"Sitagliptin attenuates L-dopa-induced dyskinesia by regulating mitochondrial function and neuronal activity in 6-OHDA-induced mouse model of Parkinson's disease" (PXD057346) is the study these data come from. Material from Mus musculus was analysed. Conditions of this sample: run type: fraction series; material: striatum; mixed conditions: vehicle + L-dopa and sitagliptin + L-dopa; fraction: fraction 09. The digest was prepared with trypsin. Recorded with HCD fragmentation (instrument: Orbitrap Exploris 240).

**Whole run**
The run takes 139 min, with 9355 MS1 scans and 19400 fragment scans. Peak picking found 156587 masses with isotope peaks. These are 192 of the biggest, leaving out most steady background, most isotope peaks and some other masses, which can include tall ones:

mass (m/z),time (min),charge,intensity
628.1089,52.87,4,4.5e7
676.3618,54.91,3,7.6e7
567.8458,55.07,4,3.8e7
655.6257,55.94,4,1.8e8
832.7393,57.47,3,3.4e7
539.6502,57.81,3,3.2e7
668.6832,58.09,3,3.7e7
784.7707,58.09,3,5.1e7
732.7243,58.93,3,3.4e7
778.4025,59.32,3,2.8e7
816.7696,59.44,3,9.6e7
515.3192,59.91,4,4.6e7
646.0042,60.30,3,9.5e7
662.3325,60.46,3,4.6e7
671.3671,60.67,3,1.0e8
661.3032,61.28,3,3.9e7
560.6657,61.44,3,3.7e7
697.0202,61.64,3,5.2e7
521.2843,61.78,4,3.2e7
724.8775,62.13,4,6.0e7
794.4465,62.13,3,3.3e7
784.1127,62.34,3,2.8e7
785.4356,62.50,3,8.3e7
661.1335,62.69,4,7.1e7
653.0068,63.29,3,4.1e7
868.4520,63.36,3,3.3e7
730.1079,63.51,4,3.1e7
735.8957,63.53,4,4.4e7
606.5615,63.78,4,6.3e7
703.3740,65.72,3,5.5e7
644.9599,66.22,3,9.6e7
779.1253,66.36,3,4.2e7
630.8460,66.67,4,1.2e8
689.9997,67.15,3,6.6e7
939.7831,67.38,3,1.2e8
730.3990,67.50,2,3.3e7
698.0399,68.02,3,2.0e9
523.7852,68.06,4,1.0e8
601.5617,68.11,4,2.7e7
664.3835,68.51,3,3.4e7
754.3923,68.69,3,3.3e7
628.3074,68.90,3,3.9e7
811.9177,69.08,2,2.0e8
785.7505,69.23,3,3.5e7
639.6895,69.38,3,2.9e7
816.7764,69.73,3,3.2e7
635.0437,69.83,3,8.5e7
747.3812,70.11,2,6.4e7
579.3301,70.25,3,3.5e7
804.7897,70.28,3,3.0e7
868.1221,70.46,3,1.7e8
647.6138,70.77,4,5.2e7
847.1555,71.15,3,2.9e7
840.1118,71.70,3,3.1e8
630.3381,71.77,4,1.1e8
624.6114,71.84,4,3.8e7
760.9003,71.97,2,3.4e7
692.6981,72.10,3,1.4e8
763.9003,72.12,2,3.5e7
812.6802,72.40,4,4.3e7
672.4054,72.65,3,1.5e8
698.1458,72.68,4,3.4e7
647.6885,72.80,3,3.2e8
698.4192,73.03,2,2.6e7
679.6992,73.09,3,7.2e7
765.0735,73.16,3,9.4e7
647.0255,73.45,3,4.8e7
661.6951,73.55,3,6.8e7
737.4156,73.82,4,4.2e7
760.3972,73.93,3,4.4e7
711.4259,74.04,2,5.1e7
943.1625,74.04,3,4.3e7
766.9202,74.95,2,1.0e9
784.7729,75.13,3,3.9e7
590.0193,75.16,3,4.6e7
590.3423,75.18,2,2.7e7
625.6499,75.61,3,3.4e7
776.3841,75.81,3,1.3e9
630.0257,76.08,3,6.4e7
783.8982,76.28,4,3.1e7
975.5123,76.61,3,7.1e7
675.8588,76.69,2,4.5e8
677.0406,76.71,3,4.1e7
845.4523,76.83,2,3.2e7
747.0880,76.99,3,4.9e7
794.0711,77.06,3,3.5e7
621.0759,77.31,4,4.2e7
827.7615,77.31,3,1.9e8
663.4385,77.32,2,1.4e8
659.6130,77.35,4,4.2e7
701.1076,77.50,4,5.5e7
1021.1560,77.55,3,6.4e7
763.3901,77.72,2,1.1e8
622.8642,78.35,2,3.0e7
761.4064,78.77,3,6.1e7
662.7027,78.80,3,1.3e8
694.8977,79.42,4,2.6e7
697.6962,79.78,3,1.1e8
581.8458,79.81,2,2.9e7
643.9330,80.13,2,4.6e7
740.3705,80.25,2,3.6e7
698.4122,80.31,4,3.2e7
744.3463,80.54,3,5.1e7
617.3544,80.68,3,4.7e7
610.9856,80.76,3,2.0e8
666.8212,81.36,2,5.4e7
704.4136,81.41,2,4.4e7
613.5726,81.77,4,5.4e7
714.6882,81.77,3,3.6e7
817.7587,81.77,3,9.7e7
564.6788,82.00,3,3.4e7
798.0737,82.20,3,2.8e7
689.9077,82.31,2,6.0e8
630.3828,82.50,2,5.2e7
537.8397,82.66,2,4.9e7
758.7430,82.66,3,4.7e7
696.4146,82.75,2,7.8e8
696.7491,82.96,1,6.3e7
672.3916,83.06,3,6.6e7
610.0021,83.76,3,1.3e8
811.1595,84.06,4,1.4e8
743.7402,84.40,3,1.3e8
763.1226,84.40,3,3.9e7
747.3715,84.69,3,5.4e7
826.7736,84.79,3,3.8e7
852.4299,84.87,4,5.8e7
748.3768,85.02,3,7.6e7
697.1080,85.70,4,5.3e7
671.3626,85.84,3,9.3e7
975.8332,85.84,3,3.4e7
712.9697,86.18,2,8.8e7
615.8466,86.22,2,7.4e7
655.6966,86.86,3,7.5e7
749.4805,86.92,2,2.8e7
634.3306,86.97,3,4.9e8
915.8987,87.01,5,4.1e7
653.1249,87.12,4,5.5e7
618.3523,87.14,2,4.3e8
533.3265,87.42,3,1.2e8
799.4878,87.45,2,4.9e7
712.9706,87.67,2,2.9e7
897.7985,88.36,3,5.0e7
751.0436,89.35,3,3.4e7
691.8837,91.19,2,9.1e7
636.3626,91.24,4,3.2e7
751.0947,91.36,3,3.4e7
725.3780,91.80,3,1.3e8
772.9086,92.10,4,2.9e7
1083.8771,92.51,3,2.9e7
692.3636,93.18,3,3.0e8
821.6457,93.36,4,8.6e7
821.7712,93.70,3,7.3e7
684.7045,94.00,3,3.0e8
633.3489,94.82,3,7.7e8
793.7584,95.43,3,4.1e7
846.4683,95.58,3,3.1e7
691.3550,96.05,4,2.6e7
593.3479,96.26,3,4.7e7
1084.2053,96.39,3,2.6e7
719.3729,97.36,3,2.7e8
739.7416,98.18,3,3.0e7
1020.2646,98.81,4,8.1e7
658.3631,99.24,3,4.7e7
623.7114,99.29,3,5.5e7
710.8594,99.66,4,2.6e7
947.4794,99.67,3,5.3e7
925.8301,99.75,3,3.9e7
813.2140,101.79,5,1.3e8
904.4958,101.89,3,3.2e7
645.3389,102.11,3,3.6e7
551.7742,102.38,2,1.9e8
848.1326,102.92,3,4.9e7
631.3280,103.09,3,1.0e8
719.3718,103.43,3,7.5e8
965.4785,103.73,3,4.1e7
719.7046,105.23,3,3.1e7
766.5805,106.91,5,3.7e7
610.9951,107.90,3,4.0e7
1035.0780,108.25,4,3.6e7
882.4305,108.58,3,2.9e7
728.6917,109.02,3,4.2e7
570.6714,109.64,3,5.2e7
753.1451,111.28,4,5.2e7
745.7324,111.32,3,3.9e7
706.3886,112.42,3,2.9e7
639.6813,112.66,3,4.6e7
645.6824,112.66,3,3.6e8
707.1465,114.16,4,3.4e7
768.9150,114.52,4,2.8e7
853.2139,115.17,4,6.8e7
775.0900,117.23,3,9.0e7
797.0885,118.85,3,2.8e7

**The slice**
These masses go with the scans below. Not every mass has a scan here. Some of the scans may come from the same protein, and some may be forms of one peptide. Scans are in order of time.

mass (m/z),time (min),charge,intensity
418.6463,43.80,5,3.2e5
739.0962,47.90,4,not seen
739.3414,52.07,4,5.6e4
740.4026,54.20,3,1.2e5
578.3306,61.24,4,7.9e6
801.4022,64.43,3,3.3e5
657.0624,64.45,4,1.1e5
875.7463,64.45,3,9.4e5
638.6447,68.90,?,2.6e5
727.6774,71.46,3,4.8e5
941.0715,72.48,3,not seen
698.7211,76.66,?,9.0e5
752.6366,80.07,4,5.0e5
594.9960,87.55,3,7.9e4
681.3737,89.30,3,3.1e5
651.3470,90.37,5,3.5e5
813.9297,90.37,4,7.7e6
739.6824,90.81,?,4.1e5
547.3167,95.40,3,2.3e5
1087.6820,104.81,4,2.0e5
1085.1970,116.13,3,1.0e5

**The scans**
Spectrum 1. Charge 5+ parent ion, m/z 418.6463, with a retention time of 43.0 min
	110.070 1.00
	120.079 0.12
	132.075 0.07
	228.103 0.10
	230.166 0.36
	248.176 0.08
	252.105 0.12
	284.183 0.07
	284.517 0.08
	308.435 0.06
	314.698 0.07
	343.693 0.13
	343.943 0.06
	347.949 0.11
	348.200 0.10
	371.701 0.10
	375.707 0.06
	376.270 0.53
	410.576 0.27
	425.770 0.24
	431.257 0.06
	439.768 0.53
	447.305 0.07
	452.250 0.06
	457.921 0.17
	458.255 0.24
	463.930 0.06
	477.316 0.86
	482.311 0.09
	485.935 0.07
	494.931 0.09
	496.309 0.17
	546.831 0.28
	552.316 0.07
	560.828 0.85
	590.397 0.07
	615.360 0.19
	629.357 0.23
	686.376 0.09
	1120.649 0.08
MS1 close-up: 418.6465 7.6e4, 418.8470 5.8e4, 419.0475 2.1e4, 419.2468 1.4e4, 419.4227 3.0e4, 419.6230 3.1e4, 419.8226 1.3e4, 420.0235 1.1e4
Peaks accounted for: y1 +K(+229.16) = 376.27, y2 +T = 477.32, y3 +L = 590.40, b3²⁺ +(+229.16)-LRE = 314.70, b5²⁺ +LH = 439.77, b6²⁺ +L = 496.31, b7 +E = 1120.65, b7²⁺ = 560.83, b8²⁺ +H = 629.36, b9²⁺ +N = 686.38, b9³⁺ = 457.92, b5-NH3²⁺ = 431.26, b7-NH3²⁺ = 552.32, int HN = 252.11, Imm-H = 110.07, whole tag = 230.17, b9³⁺ isotope = 458.26
Sequence: (+229.16)-LRELHLEHNQLTK(+229.16)
Conf.: 99%
Alternatives: -
Source protein: Leucine-rich repeat transmembrane neuronal protein 2 (Lrrtm2, Q8BGA3)

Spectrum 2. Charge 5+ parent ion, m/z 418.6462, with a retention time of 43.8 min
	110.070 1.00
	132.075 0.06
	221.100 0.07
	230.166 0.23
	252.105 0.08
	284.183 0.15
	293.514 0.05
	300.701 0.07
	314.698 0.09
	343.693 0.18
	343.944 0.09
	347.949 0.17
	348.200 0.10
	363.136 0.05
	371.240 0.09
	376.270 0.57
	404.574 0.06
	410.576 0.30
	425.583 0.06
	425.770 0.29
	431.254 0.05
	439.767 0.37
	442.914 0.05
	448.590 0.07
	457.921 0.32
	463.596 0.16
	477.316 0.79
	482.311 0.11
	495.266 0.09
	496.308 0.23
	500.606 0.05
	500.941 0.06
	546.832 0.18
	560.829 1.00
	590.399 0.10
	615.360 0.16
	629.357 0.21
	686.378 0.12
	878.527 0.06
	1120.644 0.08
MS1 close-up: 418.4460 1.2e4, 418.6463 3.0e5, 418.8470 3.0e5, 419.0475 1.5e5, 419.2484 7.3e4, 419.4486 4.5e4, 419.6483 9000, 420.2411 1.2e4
Same precursor as scan 1. The peaks in common include scan 1's b7, b7²⁺, b8²⁺, b9²⁺, b9³⁺, y1, y2 and y3.
Peaks accounted for: y1 +K(+229.16) = 376.27, y2 +T = 477.32, y3 +L = 590.40, b3²⁺ +(+229.16)-LRE = 314.70, b4²⁺ +L = 371.24, b5 +H = 878.53, b5²⁺ = 439.77, b5³⁺ = 293.51, b6²⁺ +L = 496.31, b7 +E = 1120.64, b7²⁺ = 560.83, b8²⁺ +H = 629.36, b9²⁺ +N = 686.38, b9³⁺ = 457.92, b10³⁺ +Q = 500.61, b5-NH3²⁺ = 431.25, int HN = 252.11, Imm-H = 110.07, whole tag = 230.17, b10³⁺ isotope = 500.94
Sequence: (+229.16)-LRELHLEHNQLTK(+229.16)
Conf.: 99%
Alternatives: -
Source protein: Leucine-rich repeat transmembrane neuronal protein 2 (Lrrtm2, Q8BGA3)

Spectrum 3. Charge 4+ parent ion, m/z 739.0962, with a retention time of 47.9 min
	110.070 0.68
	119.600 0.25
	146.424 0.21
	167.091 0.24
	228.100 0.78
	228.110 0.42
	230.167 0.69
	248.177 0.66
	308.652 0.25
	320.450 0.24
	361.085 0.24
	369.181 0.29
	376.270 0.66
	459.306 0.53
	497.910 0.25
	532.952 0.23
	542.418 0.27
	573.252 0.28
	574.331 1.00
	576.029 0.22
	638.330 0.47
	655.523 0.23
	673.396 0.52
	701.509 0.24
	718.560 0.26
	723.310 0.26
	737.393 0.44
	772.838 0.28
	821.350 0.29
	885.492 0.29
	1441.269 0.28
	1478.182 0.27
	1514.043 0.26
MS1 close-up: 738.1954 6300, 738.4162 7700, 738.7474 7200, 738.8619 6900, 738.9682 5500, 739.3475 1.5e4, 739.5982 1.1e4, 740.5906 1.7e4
Peaks accounted for: y1 +K(+229.16) = 376.27, y3 +DM(+15.99) = 638.33, y4 +V = 737.39, b10²⁺ = 723.31, b12-NH3²⁺ = 821.35, Imm-H = 110.07
Sequence: (+229.16)-HTQESC(+57.02)ETWGVNGETGTLVDM(+15.99)K(+229.16)
Conf.: 60%
Alternatives: -
Source protein: T-complex protein 1 subunit gamma (Cct3, P80318), if the peptide is right

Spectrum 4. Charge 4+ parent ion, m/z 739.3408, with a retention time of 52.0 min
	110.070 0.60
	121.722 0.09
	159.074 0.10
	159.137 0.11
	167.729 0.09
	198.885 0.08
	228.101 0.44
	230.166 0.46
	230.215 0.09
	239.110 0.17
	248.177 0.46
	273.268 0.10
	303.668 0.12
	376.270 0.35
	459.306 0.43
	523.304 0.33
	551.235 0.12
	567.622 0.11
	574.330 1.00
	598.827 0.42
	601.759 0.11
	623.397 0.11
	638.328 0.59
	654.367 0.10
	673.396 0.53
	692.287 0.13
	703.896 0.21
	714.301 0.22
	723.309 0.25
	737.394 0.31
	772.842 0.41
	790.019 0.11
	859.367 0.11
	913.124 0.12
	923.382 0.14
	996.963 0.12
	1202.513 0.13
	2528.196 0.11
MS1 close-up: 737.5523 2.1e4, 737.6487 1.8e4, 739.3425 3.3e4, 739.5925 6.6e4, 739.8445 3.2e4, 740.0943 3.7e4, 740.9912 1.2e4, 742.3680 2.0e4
Peaks accounted for: y1 +K(+229.16) = 376.27, y2 +M(+15.99) = 523.30, y3 +D = 638.33, y4 +V = 737.39, b7²⁺ = 551.24, b8 +T = 1202.51, b8²⁺ = 601.76, b10²⁺ +WG = 723.31, b11²⁺ +V = 772.84, b14²⁺ +N(+0.98)GE = 923.38, y2-CH4SO = 459.31, y3-CH4SO = 574.33, y4-CH4SO = 673.40, b10-H2O²⁺ = 714.30, Imm-H = 110.07, whole tag = 230.17
Sequence: (+229.16)-HTQESC(+57.02)ETWGVN(+0.98)GETGTLVDM(+15.99)K(+229.16)
Conf.: 90%
Alternatives: -
Source protein: T-complex protein 1 subunit gamma (Cct3, P80318)

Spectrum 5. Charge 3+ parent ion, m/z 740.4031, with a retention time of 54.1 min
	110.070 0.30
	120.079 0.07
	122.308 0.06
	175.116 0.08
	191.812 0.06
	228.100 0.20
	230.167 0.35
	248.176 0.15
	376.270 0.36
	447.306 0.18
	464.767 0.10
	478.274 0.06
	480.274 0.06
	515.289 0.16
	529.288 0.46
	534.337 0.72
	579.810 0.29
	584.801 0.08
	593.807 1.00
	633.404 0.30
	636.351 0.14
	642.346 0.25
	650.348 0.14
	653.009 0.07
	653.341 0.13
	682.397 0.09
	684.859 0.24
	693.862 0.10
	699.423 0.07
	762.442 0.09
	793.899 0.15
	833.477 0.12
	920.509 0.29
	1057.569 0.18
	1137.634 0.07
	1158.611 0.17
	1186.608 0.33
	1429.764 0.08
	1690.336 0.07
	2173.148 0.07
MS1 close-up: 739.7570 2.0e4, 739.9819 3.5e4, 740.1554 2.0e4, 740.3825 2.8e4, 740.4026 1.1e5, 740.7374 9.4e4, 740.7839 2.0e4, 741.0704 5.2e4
Peaks accounted for: y1 +K(+229.16) = 376.27, y2 +A = 447.31, y3 +S = 534.34, y4 +V = 633.40, y5 +E = 762.44, y6 +A = 833.48, y7 +S = 920.51, b4 = 699.42, b6²⁺ +TQ = 464.77, b7 +E = 1057.57, b7²⁺ = 529.29, b8 +E = 1186.61, b8²⁺ = 593.81, b9²⁺ +I = 650.35, b10²⁺ +S = 693.86, b12²⁺ +AE = 793.90, b4-NH3 = 682.40, b8-H2O²⁺ = 584.80, b10-H2O²⁺ = 684.86, a8 = 1158.61, whole tag = 230.17
Sequence: (+229.16)-RLAETQEEISAEVSAK(+229.16)
Conf.: 99%
Alternatives: -
Source protein: Putative RNA-binding protein Luc7-like 1 (Luc7l, Q9CYI4)

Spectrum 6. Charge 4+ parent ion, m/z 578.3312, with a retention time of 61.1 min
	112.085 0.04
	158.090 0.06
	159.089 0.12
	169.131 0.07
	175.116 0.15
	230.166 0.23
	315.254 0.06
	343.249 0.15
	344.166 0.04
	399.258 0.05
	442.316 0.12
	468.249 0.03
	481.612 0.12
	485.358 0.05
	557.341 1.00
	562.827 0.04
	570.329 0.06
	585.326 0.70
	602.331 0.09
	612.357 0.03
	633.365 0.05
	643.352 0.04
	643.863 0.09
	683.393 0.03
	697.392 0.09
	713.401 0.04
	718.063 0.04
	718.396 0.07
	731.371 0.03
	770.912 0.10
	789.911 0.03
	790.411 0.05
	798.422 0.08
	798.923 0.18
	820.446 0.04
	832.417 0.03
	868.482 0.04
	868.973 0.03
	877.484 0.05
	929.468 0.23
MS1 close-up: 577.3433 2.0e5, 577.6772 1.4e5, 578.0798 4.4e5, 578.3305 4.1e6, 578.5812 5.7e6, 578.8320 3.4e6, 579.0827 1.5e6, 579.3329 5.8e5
Peaks accounted for: y1 +R = 175.12, y4 +IQW = 602.33, y5 +E = 731.37, y6 +T = 832.42, y7 +P = 929.47, y8²⁺ +K(+229.16) = 643.86, y9³⁺ +R = 481.61, y12²⁺ +PVD = 877.48, y12³⁺ = 585.33, b1 +(+229.16)-L = 343.25, b2 +V = 442.32, b3 +D = 557.34, b6 +PVD = 868.48, b11³⁺ = 570.33, y1-NH3 = 158.09, y2-NH3 = 344.17, y9-NH3²⁺ = 713.40, y10-NH3²⁺ = 770.91, y11-NH3²⁺ = 820.45, y12-NH3²⁺ = 868.97, a1 = 315.25, int PVDR = 468.25, Imm-R-NH3 = 112.09, Imm-W = 159.09, whole tag = 230.17
Sequence: (+229.16)-LVDPVDRK(+229.16)PTEIQWR
Conf.: 99%
Alternatives: -
Source protein: Large ribosomal subunit protein uL24m (Mrpl24, Q9CQ06)

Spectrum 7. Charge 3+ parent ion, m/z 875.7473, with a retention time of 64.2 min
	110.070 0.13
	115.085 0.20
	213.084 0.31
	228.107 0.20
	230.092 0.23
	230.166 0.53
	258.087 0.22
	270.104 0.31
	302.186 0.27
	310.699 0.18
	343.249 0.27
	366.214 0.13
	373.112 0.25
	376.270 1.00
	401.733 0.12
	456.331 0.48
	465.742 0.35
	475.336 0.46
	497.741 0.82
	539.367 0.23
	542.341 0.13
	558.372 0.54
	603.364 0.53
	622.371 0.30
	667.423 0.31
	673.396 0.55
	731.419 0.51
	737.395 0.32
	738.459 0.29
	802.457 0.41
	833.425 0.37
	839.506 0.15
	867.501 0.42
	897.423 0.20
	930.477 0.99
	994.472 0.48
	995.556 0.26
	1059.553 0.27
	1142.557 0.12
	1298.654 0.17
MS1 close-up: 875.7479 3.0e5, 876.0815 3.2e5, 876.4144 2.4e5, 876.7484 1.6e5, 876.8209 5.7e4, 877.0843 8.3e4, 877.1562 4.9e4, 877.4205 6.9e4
Peaks accounted for: y1 +K(+229.16) = 376.27, y2 +V = 475.34, y3 +M(+15.99) = 622.37, y4 +D = 737.40, y5 +C(+57.02) = 897.42, y6 +P = 994.47, y6²⁺ = 497.74, b1 +(+229.16)-L = 343.25, b2 +L = 456.33, b3 +M(+15.99) = 603.36, b4 +Q = 731.42, b5 +A = 802.46, b7 +EQ = 1059.55, y3-CH4SO = 558.37, y4-CH4SO = 673.40, y5-CH4SO = 833.43, y6-CH4SO = 930.48, y6-CH4SO²⁺ = 465.74, y8-CH4SO = 1142.56, b3-CH4SO = 539.37, b4-CH4SO = 667.42, b5-CH4SO = 738.46, b6-CH4SO = 867.50, b7-CH4SO = 995.56, b10-CH4SO = 1298.65, int PD = 213.08, int PC(+57.02)-CO = 230.09, int PC(+57.02) = 258.09, int DGP = 270.10, int DPC(+57.02) = 373.11, whole tag = 230.17
Sequence: (+229.16)-LLM(+15.99)QAEQTSDGPDPC(+57.02)DM(+15.99)VK(+229.16)
Conf.: 99%
Alternatives: -
Source protein: Voltage-dependent calcium channel subunit alpha-2/delta-1 (Cacna2d1, O08532)

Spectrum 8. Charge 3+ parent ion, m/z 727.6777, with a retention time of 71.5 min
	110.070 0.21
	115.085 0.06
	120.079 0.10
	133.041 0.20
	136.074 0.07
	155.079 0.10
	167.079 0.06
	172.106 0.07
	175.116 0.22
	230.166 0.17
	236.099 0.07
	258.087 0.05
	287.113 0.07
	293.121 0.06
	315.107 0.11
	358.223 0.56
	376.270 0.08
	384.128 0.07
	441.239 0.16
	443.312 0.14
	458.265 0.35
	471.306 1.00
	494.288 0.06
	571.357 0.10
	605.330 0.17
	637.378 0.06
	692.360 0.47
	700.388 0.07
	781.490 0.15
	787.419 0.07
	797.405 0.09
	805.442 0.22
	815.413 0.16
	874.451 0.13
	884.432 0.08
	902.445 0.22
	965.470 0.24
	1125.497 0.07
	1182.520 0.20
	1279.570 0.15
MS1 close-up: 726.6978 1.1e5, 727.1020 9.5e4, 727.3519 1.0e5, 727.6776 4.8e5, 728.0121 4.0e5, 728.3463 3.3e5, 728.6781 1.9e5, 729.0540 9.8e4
Peaks accounted for: y1 +R = 175.12, y4 +PSV = 458.27, y5 +F = 605.33, y6 +S = 692.36, y7 +L = 805.44, y8 +C(+57.02) = 965.47, y9 +C(+57.02) = 1125.50, y10 +G = 1182.52, y11 +P = 1279.57, b1 +(+229.16)-Q = 358.22, b2 +I = 471.31, b5 +PC(+57.02)S = 815.41, b6 +S = 902.45, y3-H2O²⁺ = 172.11, y4-NH3 = 441.24, b5-H2O = 797.41, b6-H2O = 884.43, a2 = 443.31, a5 = 787.42, a6 = 874.45, int PG = 155.08, int PC(+57.02) = 258.09, int PGC(+57.02) = 315.11, Imm-F = 120.08, Imm-C(cam) = 133.04, whole tag = 230.17
Sequence: (+229.16)-QIPC(+57.02)SSPGC(+57.02)C(+57.02)LSFPSVR
Conf.: 99%
Alternatives: -
Source protein: Zinc finger protein 414 (Znf414, Q9DCK4)

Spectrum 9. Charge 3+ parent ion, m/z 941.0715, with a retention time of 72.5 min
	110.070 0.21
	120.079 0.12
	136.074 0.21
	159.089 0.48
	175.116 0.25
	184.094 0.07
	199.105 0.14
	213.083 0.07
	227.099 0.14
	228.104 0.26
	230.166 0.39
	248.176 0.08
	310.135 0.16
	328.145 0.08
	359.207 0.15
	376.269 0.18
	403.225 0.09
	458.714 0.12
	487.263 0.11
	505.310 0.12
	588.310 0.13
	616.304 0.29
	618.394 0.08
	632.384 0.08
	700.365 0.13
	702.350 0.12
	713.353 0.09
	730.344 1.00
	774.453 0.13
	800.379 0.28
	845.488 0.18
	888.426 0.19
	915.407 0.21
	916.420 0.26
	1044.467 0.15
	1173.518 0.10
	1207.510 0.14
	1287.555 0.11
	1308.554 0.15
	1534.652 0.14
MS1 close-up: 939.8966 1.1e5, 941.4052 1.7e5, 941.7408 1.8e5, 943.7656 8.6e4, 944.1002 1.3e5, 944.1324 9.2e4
Peaks accounted for: y1 +R = 175.12, y2 +K(+100.02) = 403.23, y4 +FY = 713.35, y5 +S = 800.38, y6 +D = 915.41, y8 +YE = 1207.51, y9 +T = 1308.55, y11 +PE = 1534.65, b1 +(+229.16)-E = 359.21, b3 +AG = 487.26, b4 +E = 616.30, b5 +N = 730.34, b6 +W = 916.42, b7 +Q = 1044.47, b8 +E = 1173.52, b9 +N = 1287.56, a4 = 588.31, a5 = 702.35, a6 = 888.43, int PE-CO = 199.11, int PE = 227.10, int PET-H2O = 310.14, int PET = 328.15, Imm-F = 120.08, Imm-Y = 136.07, Imm-W = 159.09, whole tag = 230.17
Sequence: (+229.16)-EAGENWQENPETYEDSFYK(+100.02)R
Conf.: 90%
Alternatives: -
Source protein: Voltage-dependent calcium channel subunit alpha-2/delta-1 (Cacna2d1, O08532)

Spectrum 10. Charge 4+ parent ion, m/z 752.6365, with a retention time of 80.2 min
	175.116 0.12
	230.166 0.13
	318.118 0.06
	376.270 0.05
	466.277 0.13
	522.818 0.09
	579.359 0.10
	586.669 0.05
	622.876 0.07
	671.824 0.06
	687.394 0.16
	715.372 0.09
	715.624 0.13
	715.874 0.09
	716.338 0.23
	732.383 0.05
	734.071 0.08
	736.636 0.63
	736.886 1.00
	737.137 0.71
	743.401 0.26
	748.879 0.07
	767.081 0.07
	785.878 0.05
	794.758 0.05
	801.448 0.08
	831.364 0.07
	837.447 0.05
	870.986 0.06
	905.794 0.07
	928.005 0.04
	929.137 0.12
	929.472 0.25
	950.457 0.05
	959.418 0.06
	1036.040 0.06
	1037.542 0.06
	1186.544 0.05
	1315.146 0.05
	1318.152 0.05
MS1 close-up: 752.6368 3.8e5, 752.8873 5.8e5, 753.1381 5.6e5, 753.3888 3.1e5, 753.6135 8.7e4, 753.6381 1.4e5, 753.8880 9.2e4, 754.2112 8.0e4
Peaks accounted for: y1 +R = 175.12, b5²⁺ = 466.28, b6²⁺ +I = 522.82, b7²⁺ +L = 579.36, b8²⁺ +S = 622.88, b9²⁺ +E = 687.39, b11²⁺ +VE = 801.45, b12³⁺ +R = 586.67, b16³⁺ = 743.40, b17³⁺ +A = 767.08, y2-NH3 = 318.12, y6-CH4SO = 716.34, y7-CH4SO = 831.36, y8-CH4SO = 959.42, y10-CH4SO = 1186.54, b12-NH3²⁺ = 870.99, b13-NH3²⁺ = 928.01, p-CH4SO⁴⁺ = 736.64, whole tag = 230.17, p-CH4SO⁴⁺ isotope = 736.89, p-CH4SO⁴⁺ 2nd isotope = 737.14
Sequence: (+229.16)-GASK(+229.16)EILSEVERNLQDAM(+15.99)QVC(+57.02)R
Conf.: 90%
Alternatives: -
Source protein: T-complex protein 1 subunit gamma (Cct3, P80318)

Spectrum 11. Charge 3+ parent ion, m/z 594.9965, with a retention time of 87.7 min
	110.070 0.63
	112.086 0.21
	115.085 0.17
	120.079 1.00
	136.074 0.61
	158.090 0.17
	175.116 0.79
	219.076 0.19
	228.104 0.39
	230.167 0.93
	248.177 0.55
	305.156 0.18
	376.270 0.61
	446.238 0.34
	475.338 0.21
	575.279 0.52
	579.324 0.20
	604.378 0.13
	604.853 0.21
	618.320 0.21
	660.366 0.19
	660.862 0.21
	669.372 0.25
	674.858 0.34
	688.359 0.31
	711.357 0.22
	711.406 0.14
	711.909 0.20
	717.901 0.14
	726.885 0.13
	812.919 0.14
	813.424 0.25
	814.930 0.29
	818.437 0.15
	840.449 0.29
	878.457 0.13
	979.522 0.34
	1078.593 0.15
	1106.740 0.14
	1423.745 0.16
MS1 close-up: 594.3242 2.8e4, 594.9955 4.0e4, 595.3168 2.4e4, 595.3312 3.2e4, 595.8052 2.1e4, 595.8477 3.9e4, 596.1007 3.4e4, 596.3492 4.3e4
Peaks accounted for: y1 +R = 175.12, y5 = 711.41, y6 +E = 840.45, y9²⁺ +LVR = 604.85, y10²⁺ +E = 669.37, y11²⁺ +D = 726.89, b2 +(+229.16)-TD = 446.24, b3 +E = 575.28, b4 +L = 688.36, b8²⁺ = 618.32, b9²⁺ +L = 674.86, y1-NH3 = 158.09, y2-NH3 = 305.16, y7-NH3 = 979.52, y8-NH3 = 1078.59, y10-H2O²⁺ = 660.37, y10-NH3²⁺ = 660.86, Imm-R-NH3 = 112.09, Imm-F = 120.08, Imm-Y = 136.07, whole tag = 230.17
Sequence: (+229.16)-TDELVREYLLFR
Conf.: 99%
Alternatives: -
Source protein: WD repeat-containing protein 91 (Wdr91, Q7TMQ7)

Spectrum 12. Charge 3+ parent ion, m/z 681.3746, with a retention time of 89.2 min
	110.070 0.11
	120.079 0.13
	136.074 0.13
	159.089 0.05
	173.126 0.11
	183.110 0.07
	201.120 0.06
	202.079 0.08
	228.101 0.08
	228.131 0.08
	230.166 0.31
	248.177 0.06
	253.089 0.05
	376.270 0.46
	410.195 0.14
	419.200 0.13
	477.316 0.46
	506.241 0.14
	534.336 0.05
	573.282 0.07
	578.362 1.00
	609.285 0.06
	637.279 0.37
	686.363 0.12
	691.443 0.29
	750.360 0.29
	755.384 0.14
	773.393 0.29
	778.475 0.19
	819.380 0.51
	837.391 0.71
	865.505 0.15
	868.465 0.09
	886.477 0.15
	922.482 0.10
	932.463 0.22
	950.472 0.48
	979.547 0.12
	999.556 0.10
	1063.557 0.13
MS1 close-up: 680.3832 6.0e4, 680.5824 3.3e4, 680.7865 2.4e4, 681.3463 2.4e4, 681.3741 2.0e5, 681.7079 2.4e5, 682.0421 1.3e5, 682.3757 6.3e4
Peaks accounted for: y1 +K(+229.16) = 376.27, y2 +T = 477.32, y3 +T = 578.36, y4 +I = 691.44, y5 +S = 778.48, y6 +S = 865.51, y7 +N = 979.55, b2 +(+229.16)-EM(+15.99) = 506.24, b3 +M = 637.28, b4 +L = 750.36, b5 +S = 837.39, b6 +I = 950.47, b7 +I = 1063.56, b3-CH4SO = 573.28, b4-CH4SO = 686.36, b5-CH4SO = 773.39, b5-H2O = 819.38, b6-CH4SO = 886.48, b6-H2O = 932.46, b7-CH4SO = 999.56, a3 = 609.29, a6 = 922.48, int LS-CO = 173.13, int LS-H2O = 183.11, int LS = 201.12, int NS = 202.08, int IN = 228.13, whole tag = 230.17
Sequence: (+229.16)-EM(+15.99)MLSIINSSITTK(+229.16)
Conf.: 95%
Alternatives: -
Source protein: T-complex protein 1 subunit gamma (Cct3, P80318)

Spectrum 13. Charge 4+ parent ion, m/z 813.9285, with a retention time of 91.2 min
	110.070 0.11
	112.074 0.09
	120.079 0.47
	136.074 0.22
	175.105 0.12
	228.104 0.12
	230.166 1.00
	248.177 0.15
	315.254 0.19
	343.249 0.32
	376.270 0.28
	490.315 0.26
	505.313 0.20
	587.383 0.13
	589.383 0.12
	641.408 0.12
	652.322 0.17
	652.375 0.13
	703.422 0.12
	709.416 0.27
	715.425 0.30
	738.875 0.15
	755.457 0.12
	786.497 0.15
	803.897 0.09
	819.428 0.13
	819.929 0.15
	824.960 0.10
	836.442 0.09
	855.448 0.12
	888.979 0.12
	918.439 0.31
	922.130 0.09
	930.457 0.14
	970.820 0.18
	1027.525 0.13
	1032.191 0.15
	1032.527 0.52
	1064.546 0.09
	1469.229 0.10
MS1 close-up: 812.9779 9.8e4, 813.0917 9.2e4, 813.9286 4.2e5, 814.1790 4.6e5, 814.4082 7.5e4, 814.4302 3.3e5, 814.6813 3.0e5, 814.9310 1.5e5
Peaks accounted for: y1 +K(+229.16) = 376.27, y2 +E = 505.31, y3 +F = 652.38, y5 +DY = 930.46, y9²⁺ = 738.88, y12²⁺ +TEE = 918.44, y20³⁺ = 970.82, b1 +(+229.16)-I = 343.25, b2 +F = 490.32, b3 +V = 589.38, b5 +GG = 703.42, b7²⁺ +IK(+229.16) = 587.38, b9²⁺ +ED = 709.42, b12²⁺ +TEE = 888.98, b14²⁺ +YN = 1027.53, a1 = 315.25, Imm-F = 120.08, Imm-Y = 136.07, whole tag = 230.17
Sequence: (+229.16)-IFVGGIK(+229.16)EDTEEYNLRDYFEK(+229.16)
Conf.: 99%
Alternatives: -
Source protein: Heterogeneous nuclear ribonucleoprotein A3 (Hnrnpa3, Q8BG05)

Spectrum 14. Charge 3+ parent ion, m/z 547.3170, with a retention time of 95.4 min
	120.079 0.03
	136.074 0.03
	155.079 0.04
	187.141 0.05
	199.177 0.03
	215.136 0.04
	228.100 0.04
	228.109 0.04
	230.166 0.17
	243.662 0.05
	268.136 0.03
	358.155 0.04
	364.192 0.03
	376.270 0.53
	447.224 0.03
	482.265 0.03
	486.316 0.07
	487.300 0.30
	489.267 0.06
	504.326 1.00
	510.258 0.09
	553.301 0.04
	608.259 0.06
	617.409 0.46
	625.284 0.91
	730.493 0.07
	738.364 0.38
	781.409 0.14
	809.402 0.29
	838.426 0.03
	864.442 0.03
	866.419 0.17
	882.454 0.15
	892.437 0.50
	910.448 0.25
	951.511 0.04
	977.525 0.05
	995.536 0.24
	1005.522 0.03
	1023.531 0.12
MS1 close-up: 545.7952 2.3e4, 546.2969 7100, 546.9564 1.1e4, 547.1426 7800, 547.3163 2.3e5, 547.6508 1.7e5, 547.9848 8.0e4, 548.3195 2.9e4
Peaks accounted for: nothing assigned
Sequence: unassigned

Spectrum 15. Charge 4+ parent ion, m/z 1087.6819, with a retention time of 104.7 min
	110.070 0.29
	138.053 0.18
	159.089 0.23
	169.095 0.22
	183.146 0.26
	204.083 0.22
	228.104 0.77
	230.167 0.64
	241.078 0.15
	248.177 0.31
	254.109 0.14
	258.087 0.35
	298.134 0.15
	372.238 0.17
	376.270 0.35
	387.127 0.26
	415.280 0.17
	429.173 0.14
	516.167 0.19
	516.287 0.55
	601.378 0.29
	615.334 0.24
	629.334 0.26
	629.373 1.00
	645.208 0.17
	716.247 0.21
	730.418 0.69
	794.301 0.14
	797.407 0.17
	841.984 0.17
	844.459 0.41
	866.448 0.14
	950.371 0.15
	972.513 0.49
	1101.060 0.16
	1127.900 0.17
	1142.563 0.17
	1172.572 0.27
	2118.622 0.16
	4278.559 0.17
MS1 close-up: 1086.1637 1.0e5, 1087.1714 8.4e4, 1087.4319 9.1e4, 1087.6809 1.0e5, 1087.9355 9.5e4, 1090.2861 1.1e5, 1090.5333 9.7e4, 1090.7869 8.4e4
Peaks accounted for: nothing assigned
Sequence: no peptide assigned

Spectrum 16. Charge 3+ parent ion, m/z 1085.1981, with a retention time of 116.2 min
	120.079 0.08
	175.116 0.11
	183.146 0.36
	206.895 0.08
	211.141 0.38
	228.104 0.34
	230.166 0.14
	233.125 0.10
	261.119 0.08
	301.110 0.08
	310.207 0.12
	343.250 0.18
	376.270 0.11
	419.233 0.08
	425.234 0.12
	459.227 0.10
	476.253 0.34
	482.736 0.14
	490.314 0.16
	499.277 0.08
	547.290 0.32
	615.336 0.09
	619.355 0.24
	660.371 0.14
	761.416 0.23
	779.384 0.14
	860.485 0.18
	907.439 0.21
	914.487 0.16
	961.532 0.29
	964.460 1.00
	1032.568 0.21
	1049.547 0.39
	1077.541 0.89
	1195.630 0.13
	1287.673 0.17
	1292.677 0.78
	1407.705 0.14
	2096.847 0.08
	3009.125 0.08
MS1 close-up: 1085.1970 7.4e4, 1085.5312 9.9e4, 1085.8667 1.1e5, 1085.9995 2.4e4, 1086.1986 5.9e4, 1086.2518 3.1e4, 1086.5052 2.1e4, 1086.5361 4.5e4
Peaks accounted for: y1 +R = 175.12, y3 +PF = 419.23, y4 +G = 476.25, y5 +A = 547.29, y6 +L = 660.37, y7 +T = 761.42, y8 +V = 860.49, y9 +T = 961.53, y10 +A = 1032.57, y11 +Y = 1195.63, y12 +P = 1292.68, y13 +D = 1407.71, b1 +(+229.16)-I = 343.25, b2 +F = 490.31, b3 +E = 619.36, b4 +C(+57.02) = 779.38, b5 +Q = 907.44, b6 +G = 964.46, b7 +L = 1077.54, b9 +PI = 1287.67, y4-NH3 = 459.23, a7 = 1049.55, int LP-CO = 183.15, int LP = 211.14, int PY-CO = 233.13, int PY = 261.12, int N(+0.98)GQ = 301.11, int PIV = 310.21, int PIVN(+0.98) = 425.23, Imm-F = 120.08, whole tag = 230.17
Sequence: (+229.16)-IFEC(+57.02)QGLPIVN(+0.98)GQC(+57.02)DPYATVTLAGPFR
Conf.: 85%
Alternatives: -
Source protein: Ras GTPase-activating protein 3 (Rasa3, Q60790)

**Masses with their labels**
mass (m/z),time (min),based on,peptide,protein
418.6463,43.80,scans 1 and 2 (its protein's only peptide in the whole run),(+229.16)-LRELHLEHNQLTK(+229.16),Lrrtm2 (rests on one peptide)
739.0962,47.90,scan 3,(+229.16)-HTQESC(+57.02)ETWGVNGETGTLVDM(+15.99)K(+229.16) (uncertain),"Cct3, if the peptide is right"
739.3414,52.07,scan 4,(+229.16)-HTQESC(+57.02)ETWGVN(+0.98)GETGTLVDM(+15.99)K(+229.16),Cct3
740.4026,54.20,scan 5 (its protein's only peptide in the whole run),(+229.16)-RLAETQEEISAEVSAK(+229.16),Luc7l (rests on one peptide)
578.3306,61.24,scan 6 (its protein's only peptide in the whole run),(+229.16)-LVDPVDRK(+229.16)PTEIQWR,Mrpl24 (rests on one peptide)
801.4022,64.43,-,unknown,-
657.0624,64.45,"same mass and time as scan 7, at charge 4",(+229.16)-LLM(+15.99)QAEQTSDGPDPC(+57.02)DM(+15.99)VK(+229.16),Cacna2d1
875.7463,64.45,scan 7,(+229.16)-LLM(+15.99)QAEQTSDGPDPC(+57.02)DM(+15.99)VK(+229.16),Cacna2d1
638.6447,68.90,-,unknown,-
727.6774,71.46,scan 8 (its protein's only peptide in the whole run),(+229.16)-QIPC(+57.02)SSPGC(+57.02)C(+57.02)LSFPSVR,Znf414 (rests on one peptide)
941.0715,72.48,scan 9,(+229.16)-EAGENWQENPETYEDSFYK(+100.02)R,Cacna2d1
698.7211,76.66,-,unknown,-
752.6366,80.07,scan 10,(+229.16)-GASK(+229.16)EILSEVERNLQDAM(+15.99)QVC(+57.02)R,Cct3
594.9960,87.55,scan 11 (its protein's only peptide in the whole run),(+229.16)-TDELVREYLLFR,Wdr91 (rests on one peptide)
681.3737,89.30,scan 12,(+229.16)-EM(+15.99)MLSIINSSITTK(+229.16),Cct3
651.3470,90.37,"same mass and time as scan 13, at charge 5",(+229.16)-IFVGGIK(+229.16)EDTEEYNLRDYFEK(+229.16),Hnrnpa3
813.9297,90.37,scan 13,(+229.16)-IFVGGIK(+229.16)EDTEEYNLRDYFEK(+229.16),Hnrnpa3
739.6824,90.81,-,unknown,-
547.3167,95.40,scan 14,unknown,-
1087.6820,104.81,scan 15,unknown,-
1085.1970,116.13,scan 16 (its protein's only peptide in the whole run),(+229.16)-IFEC(+57.02)QGLPIVN(+0.98)GQC(+57.02)DPYATVTLAGPFR,Rasa3 (rests on one peptide)

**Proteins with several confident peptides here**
- Scans 4, 10 and 12: 3 peptides of T-complex protein 1 subunit gamma (Cct3, P80318). These scans cover residues 150-163, 378-399 and 470-491 of its 545 residues. Scan 3 may belong here too.
- Scans 7 and 9: 2 peptides of Voltage-dependent calcium channel subunit alpha-2/delta-1 (Cacna2d1, O08532). These scans cover residues 747-766 and 1030-1048 of its 1103 residues.